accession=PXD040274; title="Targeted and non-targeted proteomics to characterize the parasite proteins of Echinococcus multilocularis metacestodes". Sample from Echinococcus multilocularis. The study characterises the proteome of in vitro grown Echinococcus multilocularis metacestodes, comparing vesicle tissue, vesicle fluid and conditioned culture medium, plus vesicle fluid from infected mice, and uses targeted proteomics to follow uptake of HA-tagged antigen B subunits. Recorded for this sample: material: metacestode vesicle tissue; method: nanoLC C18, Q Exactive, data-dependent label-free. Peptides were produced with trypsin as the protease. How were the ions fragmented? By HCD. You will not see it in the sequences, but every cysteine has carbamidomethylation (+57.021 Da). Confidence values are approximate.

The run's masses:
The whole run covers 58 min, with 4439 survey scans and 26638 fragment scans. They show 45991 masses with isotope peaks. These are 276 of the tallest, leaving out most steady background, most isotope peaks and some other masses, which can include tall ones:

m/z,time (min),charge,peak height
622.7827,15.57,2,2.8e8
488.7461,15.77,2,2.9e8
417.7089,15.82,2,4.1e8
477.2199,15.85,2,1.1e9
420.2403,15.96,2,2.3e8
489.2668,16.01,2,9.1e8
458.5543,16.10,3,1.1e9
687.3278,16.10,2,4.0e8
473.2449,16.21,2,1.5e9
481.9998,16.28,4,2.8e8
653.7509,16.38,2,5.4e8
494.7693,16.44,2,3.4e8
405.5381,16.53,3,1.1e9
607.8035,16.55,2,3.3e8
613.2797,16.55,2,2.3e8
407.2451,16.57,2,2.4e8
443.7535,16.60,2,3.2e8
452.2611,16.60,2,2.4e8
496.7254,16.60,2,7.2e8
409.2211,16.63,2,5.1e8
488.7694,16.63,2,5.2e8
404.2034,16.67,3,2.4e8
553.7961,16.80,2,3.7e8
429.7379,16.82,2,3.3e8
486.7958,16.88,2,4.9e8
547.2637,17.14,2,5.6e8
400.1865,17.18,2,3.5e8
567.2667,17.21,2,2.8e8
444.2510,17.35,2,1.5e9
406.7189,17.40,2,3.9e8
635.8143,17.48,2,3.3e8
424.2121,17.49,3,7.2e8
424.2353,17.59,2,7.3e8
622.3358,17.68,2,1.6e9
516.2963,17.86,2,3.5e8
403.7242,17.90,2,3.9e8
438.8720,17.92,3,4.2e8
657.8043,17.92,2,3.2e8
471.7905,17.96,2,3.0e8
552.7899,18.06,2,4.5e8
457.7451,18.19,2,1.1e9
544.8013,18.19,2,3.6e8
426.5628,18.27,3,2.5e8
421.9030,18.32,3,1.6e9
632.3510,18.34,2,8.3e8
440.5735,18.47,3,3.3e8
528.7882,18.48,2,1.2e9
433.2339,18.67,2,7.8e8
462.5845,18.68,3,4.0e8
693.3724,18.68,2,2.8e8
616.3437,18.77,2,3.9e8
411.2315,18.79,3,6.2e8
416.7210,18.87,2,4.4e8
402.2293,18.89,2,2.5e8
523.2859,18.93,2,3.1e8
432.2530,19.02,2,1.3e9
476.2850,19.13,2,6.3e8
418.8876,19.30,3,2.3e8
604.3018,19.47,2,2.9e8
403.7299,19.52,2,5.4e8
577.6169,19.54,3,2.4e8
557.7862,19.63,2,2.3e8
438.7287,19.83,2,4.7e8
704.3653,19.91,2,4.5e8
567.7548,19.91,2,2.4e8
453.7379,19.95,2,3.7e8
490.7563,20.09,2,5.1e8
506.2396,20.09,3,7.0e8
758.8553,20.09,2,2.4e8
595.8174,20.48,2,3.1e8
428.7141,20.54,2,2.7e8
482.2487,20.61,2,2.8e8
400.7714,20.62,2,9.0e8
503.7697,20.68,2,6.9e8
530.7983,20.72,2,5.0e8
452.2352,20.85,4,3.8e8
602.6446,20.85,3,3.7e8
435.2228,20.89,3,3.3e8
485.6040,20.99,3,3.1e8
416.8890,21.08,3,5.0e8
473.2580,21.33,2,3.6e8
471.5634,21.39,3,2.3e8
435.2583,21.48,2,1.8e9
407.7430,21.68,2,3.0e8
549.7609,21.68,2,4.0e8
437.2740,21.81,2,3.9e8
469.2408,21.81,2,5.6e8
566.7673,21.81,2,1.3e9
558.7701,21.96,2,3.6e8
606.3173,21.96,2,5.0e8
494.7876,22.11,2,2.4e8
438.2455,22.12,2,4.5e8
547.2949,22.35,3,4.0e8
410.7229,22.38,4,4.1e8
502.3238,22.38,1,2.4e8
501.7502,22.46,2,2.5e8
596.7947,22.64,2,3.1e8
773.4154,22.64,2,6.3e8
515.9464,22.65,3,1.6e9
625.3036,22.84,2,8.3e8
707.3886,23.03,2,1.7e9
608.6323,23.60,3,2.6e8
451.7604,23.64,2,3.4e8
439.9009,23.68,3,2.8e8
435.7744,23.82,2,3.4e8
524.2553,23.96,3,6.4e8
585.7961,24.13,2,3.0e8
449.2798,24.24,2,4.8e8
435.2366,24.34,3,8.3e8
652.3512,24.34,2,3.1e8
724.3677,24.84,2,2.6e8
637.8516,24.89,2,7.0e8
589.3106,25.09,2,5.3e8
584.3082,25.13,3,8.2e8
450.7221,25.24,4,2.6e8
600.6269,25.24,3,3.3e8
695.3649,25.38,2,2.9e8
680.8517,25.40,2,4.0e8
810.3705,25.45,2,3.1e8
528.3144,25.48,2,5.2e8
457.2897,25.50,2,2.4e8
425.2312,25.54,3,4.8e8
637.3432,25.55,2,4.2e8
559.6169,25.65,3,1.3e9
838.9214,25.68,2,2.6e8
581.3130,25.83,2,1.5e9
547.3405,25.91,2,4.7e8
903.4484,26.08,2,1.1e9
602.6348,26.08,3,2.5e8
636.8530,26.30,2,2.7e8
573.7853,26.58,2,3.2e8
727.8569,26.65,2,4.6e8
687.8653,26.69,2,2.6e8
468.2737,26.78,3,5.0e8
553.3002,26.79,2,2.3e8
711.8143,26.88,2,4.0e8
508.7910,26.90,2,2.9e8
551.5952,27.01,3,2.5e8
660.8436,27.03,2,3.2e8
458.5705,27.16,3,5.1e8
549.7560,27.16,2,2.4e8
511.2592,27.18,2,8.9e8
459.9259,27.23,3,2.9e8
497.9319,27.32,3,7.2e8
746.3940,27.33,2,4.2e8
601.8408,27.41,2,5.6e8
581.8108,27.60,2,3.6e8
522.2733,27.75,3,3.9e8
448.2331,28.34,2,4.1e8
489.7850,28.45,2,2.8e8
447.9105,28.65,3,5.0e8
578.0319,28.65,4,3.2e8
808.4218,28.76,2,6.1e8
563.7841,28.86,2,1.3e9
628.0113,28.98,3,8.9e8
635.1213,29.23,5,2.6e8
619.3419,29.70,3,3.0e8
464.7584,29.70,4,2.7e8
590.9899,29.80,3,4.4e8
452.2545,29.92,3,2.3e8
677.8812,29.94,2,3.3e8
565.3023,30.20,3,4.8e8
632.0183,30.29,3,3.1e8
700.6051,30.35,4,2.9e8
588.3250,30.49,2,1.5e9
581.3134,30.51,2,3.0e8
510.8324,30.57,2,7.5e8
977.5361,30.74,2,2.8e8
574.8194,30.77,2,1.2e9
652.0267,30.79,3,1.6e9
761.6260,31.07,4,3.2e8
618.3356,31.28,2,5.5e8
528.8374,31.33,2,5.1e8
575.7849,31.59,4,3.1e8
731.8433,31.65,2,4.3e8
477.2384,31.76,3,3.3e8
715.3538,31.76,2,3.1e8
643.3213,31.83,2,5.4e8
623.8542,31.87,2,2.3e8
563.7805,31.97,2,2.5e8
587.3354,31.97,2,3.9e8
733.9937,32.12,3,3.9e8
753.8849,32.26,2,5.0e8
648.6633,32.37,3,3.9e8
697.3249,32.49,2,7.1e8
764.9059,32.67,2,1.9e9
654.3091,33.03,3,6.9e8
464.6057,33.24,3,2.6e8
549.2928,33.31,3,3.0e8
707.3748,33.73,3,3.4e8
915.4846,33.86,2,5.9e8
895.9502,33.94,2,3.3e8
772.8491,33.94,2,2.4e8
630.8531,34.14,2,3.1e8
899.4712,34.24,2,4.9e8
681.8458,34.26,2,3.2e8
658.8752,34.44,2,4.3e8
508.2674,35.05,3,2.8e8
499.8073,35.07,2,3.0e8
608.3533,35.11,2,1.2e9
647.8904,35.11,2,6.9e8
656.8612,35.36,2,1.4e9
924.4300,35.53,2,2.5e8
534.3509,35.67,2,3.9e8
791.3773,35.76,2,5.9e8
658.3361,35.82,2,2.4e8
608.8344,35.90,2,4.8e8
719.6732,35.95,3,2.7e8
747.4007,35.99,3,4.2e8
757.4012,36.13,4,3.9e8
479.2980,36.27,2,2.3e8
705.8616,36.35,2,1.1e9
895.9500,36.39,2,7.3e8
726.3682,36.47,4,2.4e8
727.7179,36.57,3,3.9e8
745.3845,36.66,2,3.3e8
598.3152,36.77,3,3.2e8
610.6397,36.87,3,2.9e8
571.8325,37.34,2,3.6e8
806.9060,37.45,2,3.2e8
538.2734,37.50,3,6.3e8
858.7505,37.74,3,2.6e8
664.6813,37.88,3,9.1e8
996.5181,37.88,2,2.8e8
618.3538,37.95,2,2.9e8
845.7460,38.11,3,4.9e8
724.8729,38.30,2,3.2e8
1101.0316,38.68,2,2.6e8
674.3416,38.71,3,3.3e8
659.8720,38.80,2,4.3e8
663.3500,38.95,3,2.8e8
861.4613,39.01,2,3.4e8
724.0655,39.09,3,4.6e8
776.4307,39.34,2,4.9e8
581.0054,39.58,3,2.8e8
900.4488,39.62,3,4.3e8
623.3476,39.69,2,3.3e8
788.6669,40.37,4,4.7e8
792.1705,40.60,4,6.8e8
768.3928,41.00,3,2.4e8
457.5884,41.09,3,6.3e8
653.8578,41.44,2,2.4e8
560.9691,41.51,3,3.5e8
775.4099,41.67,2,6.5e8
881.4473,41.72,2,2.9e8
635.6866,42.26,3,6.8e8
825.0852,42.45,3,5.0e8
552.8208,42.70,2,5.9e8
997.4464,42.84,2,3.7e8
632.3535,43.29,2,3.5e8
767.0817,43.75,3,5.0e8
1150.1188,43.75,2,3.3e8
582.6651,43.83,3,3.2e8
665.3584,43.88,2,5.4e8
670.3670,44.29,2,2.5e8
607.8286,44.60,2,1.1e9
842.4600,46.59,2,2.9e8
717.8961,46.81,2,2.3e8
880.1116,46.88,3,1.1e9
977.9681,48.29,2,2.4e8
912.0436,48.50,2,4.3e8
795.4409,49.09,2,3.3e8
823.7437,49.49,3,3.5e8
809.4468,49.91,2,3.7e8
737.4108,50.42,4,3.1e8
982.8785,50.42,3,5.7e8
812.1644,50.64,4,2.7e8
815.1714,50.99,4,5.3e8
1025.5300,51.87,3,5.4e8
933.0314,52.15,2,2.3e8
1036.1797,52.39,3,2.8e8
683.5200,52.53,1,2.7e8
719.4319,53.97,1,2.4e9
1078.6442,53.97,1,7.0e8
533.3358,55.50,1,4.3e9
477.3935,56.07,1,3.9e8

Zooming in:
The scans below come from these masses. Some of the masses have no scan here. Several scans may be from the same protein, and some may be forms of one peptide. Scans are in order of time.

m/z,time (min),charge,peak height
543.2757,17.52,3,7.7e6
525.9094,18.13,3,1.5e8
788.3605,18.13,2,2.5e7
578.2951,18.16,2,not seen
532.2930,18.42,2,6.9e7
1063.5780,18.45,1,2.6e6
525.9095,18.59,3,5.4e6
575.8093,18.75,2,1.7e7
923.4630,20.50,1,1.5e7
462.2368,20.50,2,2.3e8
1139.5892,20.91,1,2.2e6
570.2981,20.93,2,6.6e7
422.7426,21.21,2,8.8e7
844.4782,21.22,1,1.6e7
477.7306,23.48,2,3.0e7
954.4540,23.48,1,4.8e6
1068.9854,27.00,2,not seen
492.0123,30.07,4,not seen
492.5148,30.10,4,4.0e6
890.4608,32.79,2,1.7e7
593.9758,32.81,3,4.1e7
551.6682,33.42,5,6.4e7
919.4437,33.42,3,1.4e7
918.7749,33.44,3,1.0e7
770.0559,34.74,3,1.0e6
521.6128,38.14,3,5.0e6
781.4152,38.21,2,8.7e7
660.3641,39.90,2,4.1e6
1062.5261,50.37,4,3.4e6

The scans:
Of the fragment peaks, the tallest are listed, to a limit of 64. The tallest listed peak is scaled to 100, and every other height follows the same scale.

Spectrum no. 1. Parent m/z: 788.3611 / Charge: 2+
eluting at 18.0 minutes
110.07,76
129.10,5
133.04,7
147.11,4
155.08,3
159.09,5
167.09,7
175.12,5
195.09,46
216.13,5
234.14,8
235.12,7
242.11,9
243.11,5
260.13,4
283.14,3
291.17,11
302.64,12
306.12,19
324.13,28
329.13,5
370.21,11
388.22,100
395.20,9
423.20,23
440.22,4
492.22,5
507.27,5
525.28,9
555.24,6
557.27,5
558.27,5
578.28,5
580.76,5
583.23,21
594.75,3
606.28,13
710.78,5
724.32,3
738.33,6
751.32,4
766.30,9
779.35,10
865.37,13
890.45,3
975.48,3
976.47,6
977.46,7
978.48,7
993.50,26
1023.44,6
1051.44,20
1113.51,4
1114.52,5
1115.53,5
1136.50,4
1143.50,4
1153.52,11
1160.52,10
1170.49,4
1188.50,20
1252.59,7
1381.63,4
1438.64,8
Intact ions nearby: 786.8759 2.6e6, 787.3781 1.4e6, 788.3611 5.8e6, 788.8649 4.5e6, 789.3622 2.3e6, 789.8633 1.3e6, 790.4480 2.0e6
Putative peptide: HGEVCPANWHPGSK
How sure: 99%
Other candidates: none
Interpreted peaks: 147.11 = y1, 234.14 = y2, 291.17 = y3, 388.22 = y4, 525.28 = y5, 993.50 = y9, 1153.52 = y10, 1252.59 = y11, 1381.63 = y12, 1438.64 = y13, 195.09 = b2, 324.13 = b3, 423.20 = b4, 583.23 = b5, 751.32 = b7, 865.37 = b8, 1051.44 = b9, 1188.50 = b10, 594.75 = b10++, 129.10 = y1-H2O, 216.13 = y2-H2O, 370.21 = y4-H2O, 507.27 = y5-H2O, 975.48 = y9-H2O, 976.47 = y9-NH3, 1136.50 = y10-NH3, 306.12 = b3-H2O, 1170.49 = b10-H2O, 167.09 = a2, 395.20 = a4, 555.24 = a5, 1023.44 = a9, 779.35 = parent-H2O++, 155.08 = int(PG), 235.12 = int(HP), 242.11 = int(PGS), 283.14 = int(PAN), 329.13 = int(CPA), 606.28 = int(PANWH), 110.07 = immonium H, 133.04 = immonium C(cam), 159.09 = immonium W, 977.46 = y9-NH3 isotope

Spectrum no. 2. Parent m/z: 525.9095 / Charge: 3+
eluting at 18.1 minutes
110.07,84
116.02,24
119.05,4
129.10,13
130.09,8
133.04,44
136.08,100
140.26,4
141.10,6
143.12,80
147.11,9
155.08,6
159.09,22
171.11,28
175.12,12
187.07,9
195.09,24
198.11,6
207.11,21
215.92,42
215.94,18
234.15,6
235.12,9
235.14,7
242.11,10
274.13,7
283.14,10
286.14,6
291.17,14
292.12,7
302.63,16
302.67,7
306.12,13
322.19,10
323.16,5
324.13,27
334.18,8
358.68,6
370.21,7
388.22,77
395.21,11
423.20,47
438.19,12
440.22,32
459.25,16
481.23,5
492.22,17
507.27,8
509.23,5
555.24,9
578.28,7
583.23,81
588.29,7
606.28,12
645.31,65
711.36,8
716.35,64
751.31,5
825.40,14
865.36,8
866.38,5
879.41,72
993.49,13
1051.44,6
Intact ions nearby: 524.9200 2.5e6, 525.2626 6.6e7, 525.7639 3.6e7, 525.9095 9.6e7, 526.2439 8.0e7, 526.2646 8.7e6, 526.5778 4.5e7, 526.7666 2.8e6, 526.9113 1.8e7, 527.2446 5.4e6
The same neutral mass as scan 1, in a different charge state and at about the same time. Shared peaks include that scan's b5, b8, b9, y1, y2, y3, y4 and y9.
Putative peptide: HGEVCPANWHPGSK
How sure: 99%
Other candidates: none
Interpreted peaks: 147.11 = y1, 234.15 = y2, 291.17 = y3, 388.22 = y4, 711.36 = y6, 825.40 = y7, 993.49 = y9, 195.09 = b2, 324.13 = b3, 423.20 = b4, 583.23 = b5, 292.12 = b5++, 865.36 = b8, 1051.44 = b9, 129.10 = y1-H2O, 130.09 = y1-NH3, 370.21 = y4-H2O, 507.27 = y5-H2O, 879.41 = y8-NH3, 306.12 = b3-H2O, 395.21 = a4, 555.24 = a5, 155.08 = int(PG), 187.07 = int(GE), 235.12 = int(HP), 242.11 = int(PGS), 283.14 = int(PAN), 286.14 = int(GEV), 438.19 = int(NWH), 509.23 = int(ANWH), 606.28 = int(PANWH), 110.07 = immonium H, 133.04 = immonium C(cam), 159.09 = immonium W
Likely also present: AVYAGEHFR (2+), giving 171.11 = b2, 175.12 = y1, 322.19 = y2, 334.18 = b3, 459.25 = y3, 588.29 = y4, 645.31 = y5, 716.35 = y6

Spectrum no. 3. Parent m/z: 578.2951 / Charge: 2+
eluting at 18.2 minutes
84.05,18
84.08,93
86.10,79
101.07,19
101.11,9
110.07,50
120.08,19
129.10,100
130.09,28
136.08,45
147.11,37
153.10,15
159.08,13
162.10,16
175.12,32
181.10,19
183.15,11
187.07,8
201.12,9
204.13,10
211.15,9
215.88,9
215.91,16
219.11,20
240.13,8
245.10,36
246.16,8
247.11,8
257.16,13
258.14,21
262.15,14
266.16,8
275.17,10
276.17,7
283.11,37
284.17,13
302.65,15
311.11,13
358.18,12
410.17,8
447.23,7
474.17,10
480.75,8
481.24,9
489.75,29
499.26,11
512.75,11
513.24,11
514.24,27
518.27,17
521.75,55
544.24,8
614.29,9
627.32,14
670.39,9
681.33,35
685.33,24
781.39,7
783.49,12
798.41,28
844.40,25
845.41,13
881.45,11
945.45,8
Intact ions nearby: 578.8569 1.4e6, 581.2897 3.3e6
Putative peptide: IPM(+15.99)LADTNHK
How sure: 99%
Other candidates: none
Interpreted peaks: 147.11 = y1, 284.17 = y2, 499.26 = y4, 614.29 = y5, 685.33 = y6, 798.41 = y7, 945.45 = y8, 521.75 = y9++, 211.15 = b2, 358.18 = b3, 129.10 = y1-H2O, 130.09 = y1-NH3, 266.16 = y2-H2O, 781.39 = y7-NH3, 881.45 = y8-CH4SO, 489.75 = y9-CH4SO++, 512.75 = y9-H2O++, 513.24 = y9-NH3++, 183.15 = a2, 544.24 = int(PM(+15.99)LAD), 84.08 = immonium K-NH3, 86.10 = immonium L/I, 101.11 = immonium K, 110.07 = immonium H

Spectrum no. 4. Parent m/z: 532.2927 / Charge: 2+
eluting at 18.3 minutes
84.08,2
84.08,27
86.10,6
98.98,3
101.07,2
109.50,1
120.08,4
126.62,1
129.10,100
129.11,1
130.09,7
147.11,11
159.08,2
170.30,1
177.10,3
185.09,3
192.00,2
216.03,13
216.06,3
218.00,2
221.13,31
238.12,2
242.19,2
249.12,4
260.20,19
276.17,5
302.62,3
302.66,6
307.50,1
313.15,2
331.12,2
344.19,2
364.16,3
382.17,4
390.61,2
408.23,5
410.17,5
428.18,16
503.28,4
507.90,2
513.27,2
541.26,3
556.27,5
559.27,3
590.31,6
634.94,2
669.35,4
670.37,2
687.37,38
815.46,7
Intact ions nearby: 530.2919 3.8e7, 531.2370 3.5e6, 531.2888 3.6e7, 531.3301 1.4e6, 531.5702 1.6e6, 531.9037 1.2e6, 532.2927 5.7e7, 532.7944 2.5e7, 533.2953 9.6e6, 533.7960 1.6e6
Putative peptide: TFKPSAGDLK
How sure: 99%
Other candidates: none
Interpreted peaks: 147.11 = y1, 260.20 = y2, 503.28 = y5, 590.31 = y6, 687.37 = y7, 344.19 = y7++, 815.46 = y8, 408.23 = y8++, 249.12 = b2, 129.10 = y1-H2O, 130.09 = y1-NH3, 242.19 = y2-H2O, 221.13 = a2, 313.15 = int(PSAG), 331.12 = int(SAGD), 428.18 = int(PSAGD), 541.26 = int(PSAGDL), 84.08 = immonium K-NH3, 86.10 = immonium L/I, 120.08 = immonium F

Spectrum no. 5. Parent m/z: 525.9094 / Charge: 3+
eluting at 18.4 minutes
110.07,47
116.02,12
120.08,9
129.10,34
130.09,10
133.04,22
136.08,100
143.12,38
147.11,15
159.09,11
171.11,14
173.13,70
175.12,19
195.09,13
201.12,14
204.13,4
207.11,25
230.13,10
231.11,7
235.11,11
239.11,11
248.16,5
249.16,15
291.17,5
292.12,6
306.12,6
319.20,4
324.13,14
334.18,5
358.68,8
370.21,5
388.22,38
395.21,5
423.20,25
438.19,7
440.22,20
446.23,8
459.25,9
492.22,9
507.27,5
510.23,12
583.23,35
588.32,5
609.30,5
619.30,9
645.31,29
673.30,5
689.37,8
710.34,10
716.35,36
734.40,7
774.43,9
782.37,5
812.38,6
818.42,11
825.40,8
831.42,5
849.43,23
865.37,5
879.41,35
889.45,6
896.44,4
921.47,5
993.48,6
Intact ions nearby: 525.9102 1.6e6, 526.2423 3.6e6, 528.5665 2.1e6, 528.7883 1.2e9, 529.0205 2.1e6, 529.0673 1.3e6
Same precursor as scan 2 and at about the same time. The peaks in common include that scan's b4, b5, b5++, y1, y3, y4, y7 and y9.
Putative peptide: HGEVCPANWHPGSK
How sure: 99%
Other candidates: none
Interpreted peaks: 147.11 = y1, 291.17 = y3, 388.22 = y4, 825.40 = y7, 896.44 = y8, 993.48 = y9, 195.09 = b2, 324.13 = b3, 423.20 = b4, 583.23 = b5, 292.12 = b5++, 129.10 = y1-H2O, 130.09 = y1-NH3, 370.21 = y4-H2O, 507.27 = y5-H2O, 879.41 = y8-NH3, 306.12 = b3-H2O, 438.19 = int(NWH), 110.07 = immonium H, 133.04 = immonium C(cam), 159.09 = immonium W
Likely also present: AVYAGEHFR (2+), giving 171.11 = b2, 175.12 = y1, 334.18 = b3, 459.25 = y3, 645.31 = y5, 716.35 = y6

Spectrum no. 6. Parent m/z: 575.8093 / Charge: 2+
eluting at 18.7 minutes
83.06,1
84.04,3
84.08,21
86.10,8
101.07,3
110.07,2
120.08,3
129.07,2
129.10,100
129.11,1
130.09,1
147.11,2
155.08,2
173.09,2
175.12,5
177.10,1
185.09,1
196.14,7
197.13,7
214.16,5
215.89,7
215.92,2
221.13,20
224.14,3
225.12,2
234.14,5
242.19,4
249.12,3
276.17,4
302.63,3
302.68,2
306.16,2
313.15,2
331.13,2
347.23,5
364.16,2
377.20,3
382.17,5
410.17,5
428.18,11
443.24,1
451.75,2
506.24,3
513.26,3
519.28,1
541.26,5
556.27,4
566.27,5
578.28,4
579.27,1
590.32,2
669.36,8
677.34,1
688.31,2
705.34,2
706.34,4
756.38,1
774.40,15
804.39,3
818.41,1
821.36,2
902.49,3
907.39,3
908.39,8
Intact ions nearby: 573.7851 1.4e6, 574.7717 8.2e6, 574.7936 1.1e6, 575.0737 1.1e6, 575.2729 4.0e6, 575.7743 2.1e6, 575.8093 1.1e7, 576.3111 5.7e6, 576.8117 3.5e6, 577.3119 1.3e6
Relative to scan 4, this peptide measures about 87.03 Da heavier. The peaks in common include scan 4's b2. Moved by the same mass: scan 4's y1 to 234.14 (y2 here), y2 to 347.23 (y3 here), y5 to 590.32 (y6 here), y6 to 677.34 (y7 here), y7 to 774.40 (y8 here).
Putative peptide: TFKPSAGDLKS
How sure: 95%
Other candidates: none
Interpreted peaks: 234.14 = y2, 347.23 = y3, 519.28 = y5, 590.32 = y6, 677.34 = y7, 774.40 = y8, 902.49 = y9, 451.75 = y9++, 249.12 = b2, 804.39 = b8, 756.38 = y8-H2O, 443.24 = y9-NH3++, 221.13 = a2, 313.15 = int(PSAG), 331.13 = int(SAGD), 428.18 = int(PSAGD), 541.26 = int(PSAGDL), 84.08 = immonium K-NH3, 86.10 = immonium L/I, 120.08 = immonium F

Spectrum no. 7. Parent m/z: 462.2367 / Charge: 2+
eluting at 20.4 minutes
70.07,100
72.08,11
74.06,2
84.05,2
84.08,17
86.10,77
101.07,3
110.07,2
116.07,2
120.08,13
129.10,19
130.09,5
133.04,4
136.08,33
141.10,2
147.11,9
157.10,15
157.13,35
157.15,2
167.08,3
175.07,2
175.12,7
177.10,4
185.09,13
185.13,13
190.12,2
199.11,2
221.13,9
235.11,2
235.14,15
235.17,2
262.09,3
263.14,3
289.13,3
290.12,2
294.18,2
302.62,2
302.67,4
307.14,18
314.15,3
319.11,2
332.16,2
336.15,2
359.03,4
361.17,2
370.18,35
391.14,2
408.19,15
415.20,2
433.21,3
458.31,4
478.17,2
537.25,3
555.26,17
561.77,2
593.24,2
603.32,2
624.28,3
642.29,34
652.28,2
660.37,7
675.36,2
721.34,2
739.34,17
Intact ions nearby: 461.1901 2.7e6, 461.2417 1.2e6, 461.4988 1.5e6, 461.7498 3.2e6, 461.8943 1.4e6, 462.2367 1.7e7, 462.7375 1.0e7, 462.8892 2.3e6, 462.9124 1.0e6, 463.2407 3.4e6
Putative peptide: LAPSFTCK
How sure: 99%
Other candidates: none
Interpreted peaks: 147.11 = y1, 307.14 = y2, 408.19 = y3, 555.26 = y4, 642.29 = y5, 739.34 = y6, 370.18 = y6++, 185.13 = b2, 129.10 = y1-H2O, 130.09 = y1-NH3, 289.13 = y2-H2O, 290.12 = y2-NH3, 537.25 = y4-H2O, 624.28 = y5-H2O, 721.34 = y6-H2O, 361.17 = y6-H2O++, 157.13 = a2, 157.10 = int(PS-CO), 167.08 = int(PS-H2O), 185.09 = int(PS), 235.11 = int(SF), 262.09 = int(TC), 314.15 = int(PSF-H2O), 332.16 = int(PSF), 336.15 = int(SFT), 433.21 = int(PSFT), 593.24 = int(PSFTC), 70.07 = immonium P, 74.06 = immonium T, 84.08 = immonium K-NH3, 86.10 = immonium L/I, 120.08 = immonium F, 133.04 = immonium C(cam)

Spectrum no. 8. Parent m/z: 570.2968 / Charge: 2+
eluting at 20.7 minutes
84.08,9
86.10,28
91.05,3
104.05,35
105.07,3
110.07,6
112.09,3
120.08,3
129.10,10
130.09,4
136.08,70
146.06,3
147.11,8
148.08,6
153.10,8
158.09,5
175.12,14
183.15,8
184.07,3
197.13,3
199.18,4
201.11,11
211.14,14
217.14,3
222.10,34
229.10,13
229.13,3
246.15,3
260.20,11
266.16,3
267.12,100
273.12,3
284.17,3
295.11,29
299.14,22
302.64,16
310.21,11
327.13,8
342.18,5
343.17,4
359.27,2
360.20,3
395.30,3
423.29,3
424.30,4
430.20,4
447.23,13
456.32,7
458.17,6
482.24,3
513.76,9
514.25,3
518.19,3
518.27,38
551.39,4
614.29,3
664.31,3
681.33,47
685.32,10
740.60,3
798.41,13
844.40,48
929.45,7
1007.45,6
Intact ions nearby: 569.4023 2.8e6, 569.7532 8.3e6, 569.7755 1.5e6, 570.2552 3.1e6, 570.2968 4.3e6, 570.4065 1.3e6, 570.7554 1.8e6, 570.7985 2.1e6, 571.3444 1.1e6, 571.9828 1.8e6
Relative to scan 3, this peptide measures about 16.00 Da lighter. Recurring here: that scan's b2, y1, y2, y5, y6 and y7. Moved by the same mass, divided by the ion's charge: that scan's b3 to 342.18, y8 to 929.45, y9++ to 513.76.
Putative peptide: IPMLADTNHK
How sure: 99%
Other candidates: none
Interpreted peaks: 147.11 = y1, 284.17 = y2, 614.29 = y5, 685.32 = y6, 343.17 = y6++, 798.41 = y7, 929.45 = y8, 513.76 = y9++, 211.14 = b2, 342.18 = b3, 129.10 = y1-H2O, 130.09 = y1-NH3, 266.16 = y2-H2O, 482.24 = y4-NH3, 299.14 = y5-NH3++, 183.15 = a2, 84.08 = immonium K-NH3, 86.10 = immonium L/I, 104.05 = immonium M, 110.07 = immonium H
Likely also present: MYYYASNAR (2+), giving 175.12 = y1, 246.15 = y2, 295.11 = b2, 360.20 = y3, 447.23 = y4, 458.17 = b3, 518.27 = y5, 681.33 = y6, 844.40 = y7

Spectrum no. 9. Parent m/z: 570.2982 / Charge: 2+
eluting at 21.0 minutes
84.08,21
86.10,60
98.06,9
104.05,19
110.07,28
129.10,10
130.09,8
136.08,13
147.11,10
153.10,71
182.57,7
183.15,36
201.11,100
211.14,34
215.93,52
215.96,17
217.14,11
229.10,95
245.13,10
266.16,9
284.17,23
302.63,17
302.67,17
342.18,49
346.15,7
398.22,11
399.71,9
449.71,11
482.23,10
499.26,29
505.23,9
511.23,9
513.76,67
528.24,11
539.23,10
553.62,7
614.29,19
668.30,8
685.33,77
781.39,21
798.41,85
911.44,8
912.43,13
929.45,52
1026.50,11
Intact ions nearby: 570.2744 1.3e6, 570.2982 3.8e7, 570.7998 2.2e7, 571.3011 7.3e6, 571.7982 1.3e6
The same precursor as scan 8 and at about the same time. Shared peaks include scan 8's b3, y1, y2, y5, y6, y7, y8 and y9++.
Putative peptide: IPMLADTNHK
How sure: 99%
Other candidates: none
Interpreted peaks: 147.11 = y1, 284.17 = y2, 398.22 = y3, 499.26 = y4, 614.29 = y5, 685.33 = y6, 798.41 = y7, 399.71 = y7++, 929.45 = y8, 1026.50 = y9, 513.76 = y9++, 211.14 = b2, 342.18 = b3, 129.10 = y1-H2O, 130.09 = y1-NH3, 482.23 = y4-NH3, 668.30 = y6-NH3, 781.39 = y7-NH3, 911.44 = y8-H2O, 912.43 = y8-NH3, 505.23 = y9-NH3++, 183.15 = a2, 201.11 = int(PM-CO), 217.14 = int(ML-CO), 229.10 = int(PM), 245.13 = int(ML), 84.08 = immonium K-NH3, 86.10 = immonium L/I, 104.05 = immonium M, 110.07 = immonium H

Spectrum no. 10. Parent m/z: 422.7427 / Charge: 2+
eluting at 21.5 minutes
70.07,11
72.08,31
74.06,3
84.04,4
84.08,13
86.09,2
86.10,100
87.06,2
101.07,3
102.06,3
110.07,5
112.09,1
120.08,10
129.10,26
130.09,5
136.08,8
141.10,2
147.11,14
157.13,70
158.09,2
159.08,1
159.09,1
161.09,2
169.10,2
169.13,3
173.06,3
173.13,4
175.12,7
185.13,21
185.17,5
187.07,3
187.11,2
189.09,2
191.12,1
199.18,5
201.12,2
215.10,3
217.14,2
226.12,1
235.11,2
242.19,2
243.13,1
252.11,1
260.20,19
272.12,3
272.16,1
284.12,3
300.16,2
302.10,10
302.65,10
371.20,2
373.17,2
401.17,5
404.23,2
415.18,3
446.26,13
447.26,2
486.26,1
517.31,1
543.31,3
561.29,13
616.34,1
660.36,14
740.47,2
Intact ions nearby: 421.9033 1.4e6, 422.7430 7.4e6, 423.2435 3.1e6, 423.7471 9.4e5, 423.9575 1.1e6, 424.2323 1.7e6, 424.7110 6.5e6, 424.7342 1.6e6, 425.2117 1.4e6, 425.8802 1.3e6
Putative peptide: ALVDGELK
How sure: 99%
Other candidates: none
Interpreted peaks: 147.11 = y1, 260.20 = y2, 446.26 = y4, 561.29 = y5, 660.36 = y6, 185.13 = b2, 129.10 = y1-H2O, 130.09 = y1-NH3, 242.19 = y2-H2O, 157.13 = a2, 159.08 = int(GE-CO), 173.06 = int(DG), 187.07 = int(GE), 187.11 = int(VD-CO), 215.10 = int(VD), 272.12 = int(VDG), 300.16 = int(GEL), 302.10 = int(DGE), 401.17 = int(VDGE), 415.18 = int(DGEL), 72.08 = immonium V, 84.04 = immonium E-H2O, 84.08 = immonium K-NH3, 86.10 = immonium L/I, 102.06 = immonium E

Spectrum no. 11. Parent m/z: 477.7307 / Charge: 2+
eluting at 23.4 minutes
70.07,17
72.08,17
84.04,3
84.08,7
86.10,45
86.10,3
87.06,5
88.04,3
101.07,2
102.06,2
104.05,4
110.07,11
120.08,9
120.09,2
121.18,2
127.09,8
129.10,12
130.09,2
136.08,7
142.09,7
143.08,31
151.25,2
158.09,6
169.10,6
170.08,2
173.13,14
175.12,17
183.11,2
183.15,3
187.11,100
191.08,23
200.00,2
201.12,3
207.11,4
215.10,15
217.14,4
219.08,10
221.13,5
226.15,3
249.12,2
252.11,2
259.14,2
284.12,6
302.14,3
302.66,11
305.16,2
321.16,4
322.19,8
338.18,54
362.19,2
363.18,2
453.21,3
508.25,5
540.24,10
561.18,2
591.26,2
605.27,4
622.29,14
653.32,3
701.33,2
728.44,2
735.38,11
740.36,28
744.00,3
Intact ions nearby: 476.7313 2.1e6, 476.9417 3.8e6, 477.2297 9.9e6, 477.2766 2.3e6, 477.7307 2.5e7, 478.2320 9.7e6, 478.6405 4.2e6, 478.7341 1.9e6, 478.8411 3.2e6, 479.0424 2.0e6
Putative peptide: DVSLSDYR
How sure: 99%
Other candidates: none
Interpreted peaks: 175.12 = y1, 338.18 = y2, 453.21 = y3, 540.24 = y4, 653.32 = y5, 740.36 = y6, 215.10 = b2, 302.14 = b3, 158.09 = y1-NH3, 321.16 = y2-NH3, 284.12 = b3-H2O, 88.04 = a1, 187.11 = a2, 173.13 = int(SL-CO), 183.11 = int(SL-H2O), 201.12 = int(SL), 72.08 = immonium V, 86.10 = immonium L/I, 136.08 = immonium Y

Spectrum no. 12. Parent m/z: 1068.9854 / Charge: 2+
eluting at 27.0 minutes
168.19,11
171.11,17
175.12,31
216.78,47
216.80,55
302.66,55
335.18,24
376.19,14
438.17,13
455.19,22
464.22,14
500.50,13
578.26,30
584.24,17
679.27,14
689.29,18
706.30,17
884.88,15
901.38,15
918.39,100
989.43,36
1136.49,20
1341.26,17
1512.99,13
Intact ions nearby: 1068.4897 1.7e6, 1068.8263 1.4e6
Putative peptide: no confident match

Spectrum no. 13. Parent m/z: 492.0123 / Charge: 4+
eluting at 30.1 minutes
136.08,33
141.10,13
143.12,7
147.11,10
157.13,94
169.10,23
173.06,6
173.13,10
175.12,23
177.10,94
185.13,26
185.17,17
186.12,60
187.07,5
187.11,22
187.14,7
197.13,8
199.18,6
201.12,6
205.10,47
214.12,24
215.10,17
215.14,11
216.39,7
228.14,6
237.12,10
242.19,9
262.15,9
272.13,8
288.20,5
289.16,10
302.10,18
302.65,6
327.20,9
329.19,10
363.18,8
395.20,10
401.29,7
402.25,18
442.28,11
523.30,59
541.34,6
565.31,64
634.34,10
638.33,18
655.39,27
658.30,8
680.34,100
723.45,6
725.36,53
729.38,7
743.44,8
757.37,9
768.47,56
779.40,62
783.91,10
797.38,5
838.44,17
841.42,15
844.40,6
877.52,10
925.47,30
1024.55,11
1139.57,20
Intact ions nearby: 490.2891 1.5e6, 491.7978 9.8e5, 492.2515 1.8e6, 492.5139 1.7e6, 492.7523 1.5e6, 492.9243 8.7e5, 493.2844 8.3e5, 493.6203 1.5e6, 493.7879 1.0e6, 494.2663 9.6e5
Putative peptide: ALVDGELKDVSLSDYRGK
How sure: 99%
Other candidates: none
Interpreted peaks: 147.11 = y1, 523.30 = y4, 262.15 = y4++, 638.33 = y5, 725.36 = y6, 363.18 = y6++, 838.44 = y7, 925.47 = y8, 1024.55 = y9, 1139.57 = y10, 634.34 = y11++, 783.91 = y14++, 841.42 = y15++, 185.13 = b2, 186.12 = y2-H2O, 187.11 = y2-NH3, 157.13 = a2, 302.10 = int(DGE), 136.08 = immonium Y

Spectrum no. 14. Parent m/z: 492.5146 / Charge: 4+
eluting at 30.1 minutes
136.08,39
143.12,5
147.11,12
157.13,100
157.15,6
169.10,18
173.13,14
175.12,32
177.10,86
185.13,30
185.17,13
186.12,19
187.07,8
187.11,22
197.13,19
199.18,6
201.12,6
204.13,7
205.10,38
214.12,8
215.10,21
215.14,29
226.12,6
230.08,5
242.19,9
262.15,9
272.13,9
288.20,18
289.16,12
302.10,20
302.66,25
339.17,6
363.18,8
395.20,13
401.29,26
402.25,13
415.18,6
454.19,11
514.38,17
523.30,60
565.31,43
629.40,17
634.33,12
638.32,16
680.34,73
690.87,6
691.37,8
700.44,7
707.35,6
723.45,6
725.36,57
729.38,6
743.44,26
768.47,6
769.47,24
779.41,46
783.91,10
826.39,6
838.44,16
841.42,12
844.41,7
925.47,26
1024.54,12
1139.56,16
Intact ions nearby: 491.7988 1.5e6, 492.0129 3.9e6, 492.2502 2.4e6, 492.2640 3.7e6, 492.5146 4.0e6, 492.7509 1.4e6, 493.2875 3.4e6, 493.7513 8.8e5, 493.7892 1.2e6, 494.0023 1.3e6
Putative peptide: ALVDGELKDVSLSDYRGK selected as M+2
How sure: 99%
Other candidates: none
Interpreted peaks: 147.11 = y1, 204.13 = y2, 523.30 = y4, 262.15 = y4++, 638.32 = y5, 725.36 = y6, 363.18 = y6++, 838.44 = y7, 925.47 = y8, 1024.54 = y9, 1139.56 = y10, 634.33 = y11++, 690.87 = y12++, 783.91 = y14++, 841.42 = y15++, 185.13 = b2, 186.12 = y2-H2O, 187.11 = y2-NH3, 707.35 = y6-H2O, 157.13 = a2, 302.10 = int(DGE), 415.18 = int(DGEL), 136.08 = immonium Y, 691.37 = y12++ isotope

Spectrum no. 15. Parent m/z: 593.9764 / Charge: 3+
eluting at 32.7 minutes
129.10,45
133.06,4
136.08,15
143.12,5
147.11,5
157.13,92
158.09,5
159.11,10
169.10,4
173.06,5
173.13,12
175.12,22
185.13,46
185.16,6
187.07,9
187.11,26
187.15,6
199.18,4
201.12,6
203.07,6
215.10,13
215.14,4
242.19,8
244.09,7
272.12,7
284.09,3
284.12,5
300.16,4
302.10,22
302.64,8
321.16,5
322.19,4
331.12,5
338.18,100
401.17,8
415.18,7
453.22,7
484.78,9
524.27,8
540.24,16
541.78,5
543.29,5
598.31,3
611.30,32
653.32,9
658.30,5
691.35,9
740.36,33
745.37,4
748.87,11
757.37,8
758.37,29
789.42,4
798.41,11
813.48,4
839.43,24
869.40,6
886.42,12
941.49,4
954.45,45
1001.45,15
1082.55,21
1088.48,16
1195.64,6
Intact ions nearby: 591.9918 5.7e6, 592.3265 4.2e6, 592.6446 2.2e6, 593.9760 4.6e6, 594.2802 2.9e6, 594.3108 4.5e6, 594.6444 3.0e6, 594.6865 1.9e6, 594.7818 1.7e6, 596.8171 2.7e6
Against scan 13, this peptide measures about 185.11 Da lighter. Recurring here: that scan's b2. Shifted by that mass: scan 13's y4 to 338.18 (y2 here), y6 to 540.24 (y4 here), y7 to 653.32 (y5 here), y8 to 740.36 (y6 here), y9 to 839.43 (y7 here).
Putative peptide: ALVDGELKDVSLSDYR
How sure: 99%
Other candidates: none
Interpreted peaks: 175.12 = y1, 338.18 = y2, 540.24 = y4, 653.32 = y5, 740.36 = y6, 839.43 = y7, 954.45 = y8, 1082.55 = y9, 541.78 = y9++, 1195.64 = y10, 598.31 = y10++, 691.35 = y12++, 748.87 = y13++, 798.41 = y14++, 185.13 = b2, 941.49 = b9, 158.09 = y1-NH3, 321.16 = y2-NH3, 157.13 = a2, 173.06 = int(DG), 173.13 = int(SL-CO), 187.07 = int(GE), 201.12 = int(SL), 203.07 = int(SD), 215.10 = int(VD), 242.19 = int(LK), 272.12 = int(VDG), 284.09 = int(DGE-H2O), 300.16 = int(GEL), 302.10 = int(DGE), 401.17 = int(VDGE), 415.18 = int(DGEL), 136.08 = immonium Y
Likely also present: VSDQFSAMFR (2+), giving 187.11 = b2, 322.19 = y2, 524.27 = y4, 611.30 = y5, 758.37 = y6, 886.42 = y7, 1001.45 = y8, 1088.48 = y9

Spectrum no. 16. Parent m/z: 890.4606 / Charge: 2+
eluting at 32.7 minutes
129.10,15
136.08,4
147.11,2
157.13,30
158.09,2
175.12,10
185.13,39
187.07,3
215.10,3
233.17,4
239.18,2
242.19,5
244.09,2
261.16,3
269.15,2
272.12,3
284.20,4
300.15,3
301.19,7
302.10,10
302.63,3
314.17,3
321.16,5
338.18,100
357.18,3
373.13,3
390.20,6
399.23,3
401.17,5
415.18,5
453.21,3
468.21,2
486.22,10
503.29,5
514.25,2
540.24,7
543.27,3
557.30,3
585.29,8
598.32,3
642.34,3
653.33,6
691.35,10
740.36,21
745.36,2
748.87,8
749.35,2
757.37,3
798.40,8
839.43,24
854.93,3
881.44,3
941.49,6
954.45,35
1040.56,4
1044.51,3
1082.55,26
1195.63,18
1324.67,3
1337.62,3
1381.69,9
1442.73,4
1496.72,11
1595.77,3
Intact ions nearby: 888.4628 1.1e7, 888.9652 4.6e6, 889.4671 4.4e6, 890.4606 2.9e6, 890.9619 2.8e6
Same neutral mass as scan 15, at another charge and at about the same time. The peaks in common include that scan's y7, y8, y9, y10, y10++, y12++, y13++ and y14++.
Putative peptide: ALVDGELKDVSLSDYR
How sure: 99%
Other candidates: none
Interpreted peaks: 175.12 = y1, 338.18 = y2, 453.21 = y3, 540.24 = y4, 653.33 = y5, 740.36 = y6, 839.43 = y7, 954.45 = y8, 1082.55 = y9, 1195.63 = y10, 598.32 = y10++, 1324.67 = y11, 1381.69 = y12, 691.35 = y12++, 1496.72 = y13, 748.87 = y13++, 798.40 = y14++, 854.93 = y15++, 185.13 = b2, 284.20 = b3, 399.23 = b4, 585.29 = b6, 941.49 = b9, 1040.56 = b10, 1442.73 = b14, 158.09 = y1-NH3, 321.16 = y2-NH3, 157.13 = a2, 557.30 = a6, 187.07 = int(GE), 215.10 = int(VD), 242.19 = int(LK), 272.12 = int(VDG), 300.15 = int(GEL), 302.10 = int(DGE), 401.17 = int(VDGE), 415.18 = int(DGEL), 136.08 = immonium Y

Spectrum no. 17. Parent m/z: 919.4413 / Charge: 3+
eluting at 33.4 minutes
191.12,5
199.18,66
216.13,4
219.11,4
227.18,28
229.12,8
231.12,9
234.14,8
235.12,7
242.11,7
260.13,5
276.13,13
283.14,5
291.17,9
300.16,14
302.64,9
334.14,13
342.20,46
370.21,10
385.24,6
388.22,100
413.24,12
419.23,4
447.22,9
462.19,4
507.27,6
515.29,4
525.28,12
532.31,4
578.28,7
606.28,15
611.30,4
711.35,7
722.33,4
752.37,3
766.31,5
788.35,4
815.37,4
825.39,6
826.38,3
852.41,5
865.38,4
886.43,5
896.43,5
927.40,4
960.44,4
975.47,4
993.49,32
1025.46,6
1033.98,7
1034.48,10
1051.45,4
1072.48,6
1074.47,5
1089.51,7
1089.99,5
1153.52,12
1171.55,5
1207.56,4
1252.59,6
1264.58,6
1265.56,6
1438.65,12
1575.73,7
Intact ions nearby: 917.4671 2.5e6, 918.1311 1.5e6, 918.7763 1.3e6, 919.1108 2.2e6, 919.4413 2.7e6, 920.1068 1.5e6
Putative peptide: LLDAFQFTDKHGEVCPANWHPGSK selected as M+2
How sure: 95%
Other candidates: none
Interpreted peaks: 234.14 = y2, 291.17 = y3, 388.22 = y4, 525.28 = y5, 711.35 = y6, 825.39 = y7, 896.43 = y8, 993.49 = y9, 1153.52 = y10, 1252.59 = y11, 1438.65 = y13, 1575.73 = y14, 788.35 = y14++, 852.41 = y15++, 960.44 = y17++, 1033.98 = y18++, 1171.55 = y20++, 1264.58 = y22++, 227.18 = b2, 342.20 = b3, 413.24 = b4, 216.13 = y2-H2O, 370.21 = y4-H2O, 507.27 = y5-H2O, 975.47 = y9-H2O, 1025.46 = y18-NH3++, 1089.51 = y19-NH3++, 1034.48 = b9-NH3, 199.18 = a2, 385.24 = a4, 191.12 = int(AF-CO), 219.11 = int(AF), 229.12 = int(LD), 235.12 = int(HP), 242.11 = int(PGS), 276.13 = int(FQ), 283.14 = int(PAN), 300.16 = int(LDA), 334.14 = int(DAF), 447.22 = int(LDAF), 462.19 = int(DAFQ), 606.28 = int(PANWH)

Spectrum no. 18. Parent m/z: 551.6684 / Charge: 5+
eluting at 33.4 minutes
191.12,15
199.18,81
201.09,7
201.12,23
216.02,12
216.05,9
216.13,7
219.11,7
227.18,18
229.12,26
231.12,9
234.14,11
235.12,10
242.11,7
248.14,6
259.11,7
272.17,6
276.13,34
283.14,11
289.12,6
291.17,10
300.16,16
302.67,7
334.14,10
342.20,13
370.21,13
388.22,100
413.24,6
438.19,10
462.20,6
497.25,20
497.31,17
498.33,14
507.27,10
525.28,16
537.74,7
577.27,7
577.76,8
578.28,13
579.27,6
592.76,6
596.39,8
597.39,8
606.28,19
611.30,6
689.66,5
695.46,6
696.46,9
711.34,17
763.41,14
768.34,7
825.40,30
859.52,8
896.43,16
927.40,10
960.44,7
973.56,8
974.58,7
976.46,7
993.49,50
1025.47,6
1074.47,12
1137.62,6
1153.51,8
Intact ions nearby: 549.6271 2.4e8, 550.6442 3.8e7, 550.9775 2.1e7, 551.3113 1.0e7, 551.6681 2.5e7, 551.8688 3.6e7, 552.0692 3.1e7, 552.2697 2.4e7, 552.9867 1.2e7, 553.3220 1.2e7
Relative to scan 1, the neutral mass is about 1178.60 Da heavier. Shared peaks include that scan's y2, y3, y4, y5, y9 and y10.
Putative peptide: LLDAFQFTDKHGEVCPANWHPGSK
How sure: 99%
Other candidates: none
Interpreted peaks: 234.14 = y2, 291.17 = y3, 388.22 = y4, 525.28 = y5, 825.40 = y7, 896.43 = y8, 993.49 = y9, 497.25 = y9++, 1153.51 = y10, 577.27 = y10++, 960.44 = y17++, 689.66 = y18+++, 227.18 = b2, 342.20 = b3, 413.24 = b4, 216.13 = y2-H2O, 370.21 = y4-H2O, 507.27 = y5-H2O, 976.46 = y9-NH3, 1025.47 = y18-NH3++, 199.18 = a2, 191.12 = int(AF-CO), 201.12 = int(LD-CO), 219.11 = int(AF), 229.12 = int(LD), 235.12 = int(HP), 242.11 = int(PGS), 248.14 = int(FQ-CO), 276.13 = int(FQ), 283.14 = int(PAN), 300.16 = int(LDA), 334.14 = int(DAF), 438.19 = int(NWH), 462.20 = int(DAFQ), 606.28 = int(PANWH), 577.76 = y10++ isotope

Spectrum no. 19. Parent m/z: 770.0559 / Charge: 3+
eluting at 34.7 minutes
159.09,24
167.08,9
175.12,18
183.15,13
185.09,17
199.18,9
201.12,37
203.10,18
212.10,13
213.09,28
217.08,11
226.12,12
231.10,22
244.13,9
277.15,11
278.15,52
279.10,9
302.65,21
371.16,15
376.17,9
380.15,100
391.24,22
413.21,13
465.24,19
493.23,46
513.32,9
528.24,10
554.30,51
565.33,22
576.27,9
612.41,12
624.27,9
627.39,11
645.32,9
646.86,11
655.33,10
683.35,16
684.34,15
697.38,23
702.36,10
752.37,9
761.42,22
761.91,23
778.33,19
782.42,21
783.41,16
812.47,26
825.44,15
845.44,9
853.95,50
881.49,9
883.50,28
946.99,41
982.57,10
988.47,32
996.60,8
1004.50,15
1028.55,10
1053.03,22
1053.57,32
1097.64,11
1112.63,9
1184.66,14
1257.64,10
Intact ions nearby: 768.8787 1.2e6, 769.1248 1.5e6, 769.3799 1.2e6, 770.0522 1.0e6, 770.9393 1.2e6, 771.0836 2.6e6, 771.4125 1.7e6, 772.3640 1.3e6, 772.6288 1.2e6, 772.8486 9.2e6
Putative peptide: TTPDWGQQTYPYSLRPLAGR selected as M+1
How sure: 99%
Other candidates: none
Interpreted peaks: 175.12 = y1, 513.32 = y5, 565.33 = y10++, 646.86 = y11++, 697.38 = y12++, 761.42 = y13++, 825.44 = y14++, 853.95 = y15++, 946.99 = y16++, 1004.50 = y17++, 1053.03 = y18++, 702.36 = y18+++, 203.10 = b2, 1112.63 = y10-NH3, 845.44 = y15-NH3++, 185.09 = b2-H2O, 159.09 = immonium W, 761.91 = y13++ isotope

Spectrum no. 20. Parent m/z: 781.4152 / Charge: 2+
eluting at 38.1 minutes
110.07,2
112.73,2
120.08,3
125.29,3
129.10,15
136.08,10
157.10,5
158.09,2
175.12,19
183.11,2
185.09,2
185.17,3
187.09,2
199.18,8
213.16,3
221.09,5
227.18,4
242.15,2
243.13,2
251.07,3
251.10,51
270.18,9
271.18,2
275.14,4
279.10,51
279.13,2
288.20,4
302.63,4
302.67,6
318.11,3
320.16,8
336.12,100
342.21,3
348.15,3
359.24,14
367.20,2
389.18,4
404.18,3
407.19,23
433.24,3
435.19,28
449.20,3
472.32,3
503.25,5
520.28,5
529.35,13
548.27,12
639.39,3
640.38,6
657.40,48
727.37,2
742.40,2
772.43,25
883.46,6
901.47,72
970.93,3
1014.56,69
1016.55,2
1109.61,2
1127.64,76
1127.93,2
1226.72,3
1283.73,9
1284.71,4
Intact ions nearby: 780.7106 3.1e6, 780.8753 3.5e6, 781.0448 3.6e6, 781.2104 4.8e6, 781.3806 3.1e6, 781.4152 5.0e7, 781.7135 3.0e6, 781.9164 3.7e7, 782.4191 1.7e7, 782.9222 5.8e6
Putative peptide: DYGVLIEDQGIALR
How sure: 99%
Other candidates: none
Interpreted peaks: 175.12 = y1, 288.20 = y2, 359.24 = y3, 472.32 = y4, 529.35 = y5, 657.40 = y6, 772.43 = y7, 901.47 = y8, 1014.56 = y9, 1127.64 = y10, 1226.72 = y11, 1283.73 = y12, 279.10 = b2, 336.12 = b3, 435.19 = b4, 548.27 = b5, 158.09 = y1-NH3, 271.18 = y2-NH3, 342.21 = y3-NH3, 640.38 = y6-NH3, 883.46 = y8-H2O, 318.11 = b3-H2O, 251.10 = a2, 407.19 = a4, 520.28 = a5, 129.10 = int(GV-CO), 157.10 = int(GV), 185.17 = int(VL-CO), 199.18 = int(LI-CO), 213.16 = int(VL), 221.09 = int(YG), 227.18 = int(LI), 242.15 = int(GIA), 243.13 = int(IE), 270.18 = int(GVL), 320.16 = int(YGV), 433.24 = int(YGVL), 136.08 = immonium Y

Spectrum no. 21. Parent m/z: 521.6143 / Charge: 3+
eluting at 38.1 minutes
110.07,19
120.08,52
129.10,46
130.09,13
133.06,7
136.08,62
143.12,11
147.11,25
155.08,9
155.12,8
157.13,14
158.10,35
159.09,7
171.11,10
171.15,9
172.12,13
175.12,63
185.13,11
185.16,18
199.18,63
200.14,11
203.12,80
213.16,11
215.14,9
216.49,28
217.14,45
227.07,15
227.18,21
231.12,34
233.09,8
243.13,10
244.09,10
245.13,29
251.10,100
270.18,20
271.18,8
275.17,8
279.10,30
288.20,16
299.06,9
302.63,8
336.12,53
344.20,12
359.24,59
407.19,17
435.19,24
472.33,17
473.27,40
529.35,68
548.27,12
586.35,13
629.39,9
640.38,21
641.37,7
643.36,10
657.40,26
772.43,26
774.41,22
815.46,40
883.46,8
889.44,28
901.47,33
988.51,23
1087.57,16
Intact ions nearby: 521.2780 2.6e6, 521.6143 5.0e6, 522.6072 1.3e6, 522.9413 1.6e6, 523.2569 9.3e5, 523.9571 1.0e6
Putative peptide: DYGVLIEDQGIALR selected as M+1
How sure: 99%
Other candidates: none
Interpreted peaks: 175.12 = y1, 288.20 = y2, 359.24 = y3, 472.33 = y4, 529.35 = y5, 657.40 = y6, 772.43 = y7, 901.47 = y8, 279.10 = b2, 336.12 = b3, 435.19 = b4, 548.27 = b5, 271.18 = y2-NH3, 640.38 = y6-NH3, 883.46 = y8-H2O, 251.10 = a2, 407.19 = a4, 270.18 = int(GVL), 136.08 = immonium Y

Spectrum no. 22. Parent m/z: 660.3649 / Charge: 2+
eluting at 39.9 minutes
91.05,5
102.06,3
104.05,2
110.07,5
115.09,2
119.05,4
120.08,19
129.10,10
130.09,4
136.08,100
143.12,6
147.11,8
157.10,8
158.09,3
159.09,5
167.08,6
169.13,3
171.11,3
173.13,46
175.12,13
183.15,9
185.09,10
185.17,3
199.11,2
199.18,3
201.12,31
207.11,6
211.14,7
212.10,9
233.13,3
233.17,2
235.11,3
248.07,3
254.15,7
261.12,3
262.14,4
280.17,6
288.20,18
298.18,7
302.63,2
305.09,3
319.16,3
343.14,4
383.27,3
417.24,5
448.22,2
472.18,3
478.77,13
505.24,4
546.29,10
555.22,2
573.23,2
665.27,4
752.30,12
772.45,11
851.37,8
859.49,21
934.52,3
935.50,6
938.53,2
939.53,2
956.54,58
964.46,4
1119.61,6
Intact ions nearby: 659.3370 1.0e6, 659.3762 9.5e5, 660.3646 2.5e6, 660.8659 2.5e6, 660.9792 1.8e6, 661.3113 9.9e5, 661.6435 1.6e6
Putative peptide: SLYPSLIEELR
How sure: 99%
Other candidates: none
Interpreted peaks: 175.12 = y1, 288.20 = y2, 417.24 = y3, 546.29 = y4, 772.45 = y6, 859.49 = y7, 956.54 = y8, 478.77 = y8++, 1119.61 = y9, 201.12 = b2, 158.09 = y1-NH3, 938.53 = y8-H2O, 173.13 = a2, 157.10 = int(PS-CO), 167.08 = int(PS-H2O), 185.09 = int(PS), 233.13 = int(YP-CO), 261.12 = int(YP), 280.17 = int(PSL-H2O), 298.18 = int(PSL), 102.06 = immonium E, 136.08 = immonium Y

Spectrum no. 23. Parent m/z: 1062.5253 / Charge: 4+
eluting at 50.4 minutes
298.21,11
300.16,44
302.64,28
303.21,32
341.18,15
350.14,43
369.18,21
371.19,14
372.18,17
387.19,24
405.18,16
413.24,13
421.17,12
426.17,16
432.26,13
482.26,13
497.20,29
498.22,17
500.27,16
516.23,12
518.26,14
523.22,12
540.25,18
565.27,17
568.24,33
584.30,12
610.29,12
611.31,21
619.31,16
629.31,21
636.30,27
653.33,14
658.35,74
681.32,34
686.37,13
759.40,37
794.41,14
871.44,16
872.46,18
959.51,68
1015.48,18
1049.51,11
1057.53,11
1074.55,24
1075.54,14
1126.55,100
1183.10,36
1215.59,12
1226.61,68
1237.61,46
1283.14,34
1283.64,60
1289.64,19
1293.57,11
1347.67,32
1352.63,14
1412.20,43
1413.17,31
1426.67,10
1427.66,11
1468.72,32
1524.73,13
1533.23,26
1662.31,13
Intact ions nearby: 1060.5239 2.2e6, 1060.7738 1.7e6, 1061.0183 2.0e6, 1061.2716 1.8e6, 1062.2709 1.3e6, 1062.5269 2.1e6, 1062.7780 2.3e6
Putative peptide: AFYDALLESGLELEELSLPRPESYGIDYDSLTPEEKR selected as M+2
How sure: 99%
Other candidates: none
Interpreted peaks: 303.21 = y2, 432.26 = y3, 658.35 = y5, 759.40 = y6, 959.51 = y8, 1074.55 = y9, 1237.61 = y10, 619.31 = y10++, 1352.63 = y11, 1126.55 = y19++, 1183.10 = y20++, 1226.61 = y21++, 1283.14 = y22++, 1347.67 = y23++, 1412.20 = y24++, 1468.72 = y25++, 1533.23 = y26++, 497.20 = b4, 568.24 = b5, 681.32 = b6, 794.41 = b7, 371.19 = y6-H2O++, 1524.73 = y26-NH3++, 1049.51 = b10-H2O, 540.25 = a5, 653.33 = a6, 1057.53 = parent-H2O++++, 298.21 = int(ALL), 300.16 = int(DAL), 350.14 = int(YDA), 369.18 = int(EEK-H2O), 372.18 = int(ELE), 387.19 = int(EEK), 413.24 = int(DALL), 426.17 = int(FYD), 1283.64 = y22++ isotope

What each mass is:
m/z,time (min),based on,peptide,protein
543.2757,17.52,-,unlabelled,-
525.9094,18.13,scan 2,HGEVCPANWHPGSK,EmTRX
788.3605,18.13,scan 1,HGEVCPANWHPGSK,EmTRX
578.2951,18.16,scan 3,IPM(+15.99)LADTNHK,EmTRX
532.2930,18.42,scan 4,TFKPSAGDLK,EmTRX
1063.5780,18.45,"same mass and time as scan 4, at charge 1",TFKPSAGDLK,EmTRX
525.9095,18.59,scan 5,HGEVCPANWHPGSK,EmTRX
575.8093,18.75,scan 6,TFKPSAGDLKS,EmTRX
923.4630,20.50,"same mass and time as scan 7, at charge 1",LAPSFTCK,EmTRX
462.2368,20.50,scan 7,LAPSFTCK,EmTRX
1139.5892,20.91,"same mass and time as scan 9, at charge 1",IPMLADTNHK,EmTRX
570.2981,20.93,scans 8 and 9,IPMLADTNHK,EmTRX
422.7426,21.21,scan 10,ALVDGELK,EmTRX
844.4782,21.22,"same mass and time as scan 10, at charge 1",ALVDGELK,EmTRX
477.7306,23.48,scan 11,DVSLSDYR,EmTRX
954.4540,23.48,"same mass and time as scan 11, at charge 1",DVSLSDYR,EmTRX
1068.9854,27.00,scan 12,unlabelled,-
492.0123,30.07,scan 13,ALVDGELKDVSLSDYRGK,EmTRX
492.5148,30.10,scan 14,ALVDGELKDVSLSDYRGK selected as M+2,EmTRX
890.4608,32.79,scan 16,ALVDGELKDVSLSDYR,EmTRX
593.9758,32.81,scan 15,ALVDGELKDVSLSDYR,EmTRX
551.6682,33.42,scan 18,LLDAFQFTDKHGEVCPANWHPGSK,EmTRX
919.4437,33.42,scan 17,LLDAFQFTDKHGEVCPANWHPGSK selected as M+2,EmTRX
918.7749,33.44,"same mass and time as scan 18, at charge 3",LLDAFQFTDKHGEVCPANWHPGSK,EmTRX
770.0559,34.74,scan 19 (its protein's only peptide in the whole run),TTPDWGQQTYPYSLRPLAGR selected as M+1,Large ribosomal subunit protein uL18m (A0A068YG46) (rests on one peptide)
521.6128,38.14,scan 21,DYGVLIEDQGIALR selected as M+1,EmTRX
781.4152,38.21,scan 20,DYGVLIEDQGIALR,EmTRX
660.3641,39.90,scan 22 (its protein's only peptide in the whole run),SLYPSLIEELR,Large ribosomal subunit protein uL18m (A0A068YG46) (rests on one peptide)
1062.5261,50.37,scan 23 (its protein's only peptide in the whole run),AFYDALLESGLELEELSLPRPESYGIDYDSLTPEEKR selected as M+2,Large ribosomal subunit protein uL18m (A0A068YG46) (rests on one peptide)

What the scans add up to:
- Scans 1, 2, 3, 4, 5, 6, 7, 8, 9, 10, 11, 13, 14, 15, 16, 17, 18, 20 and 21: 11 peptides of Thioredoxin peroxidase (EmTRX, Q86M52). These scans cover residues 8-33, 98-107, 111-124 and 155-189 of its 193 residues.
- Scans 19, 22 and 23: 3 peptides of Large ribosomal subunit protein uL18m (EmuJ_000896000, A0A068YG46). These scans cover residues 167-234 of its 306 residues.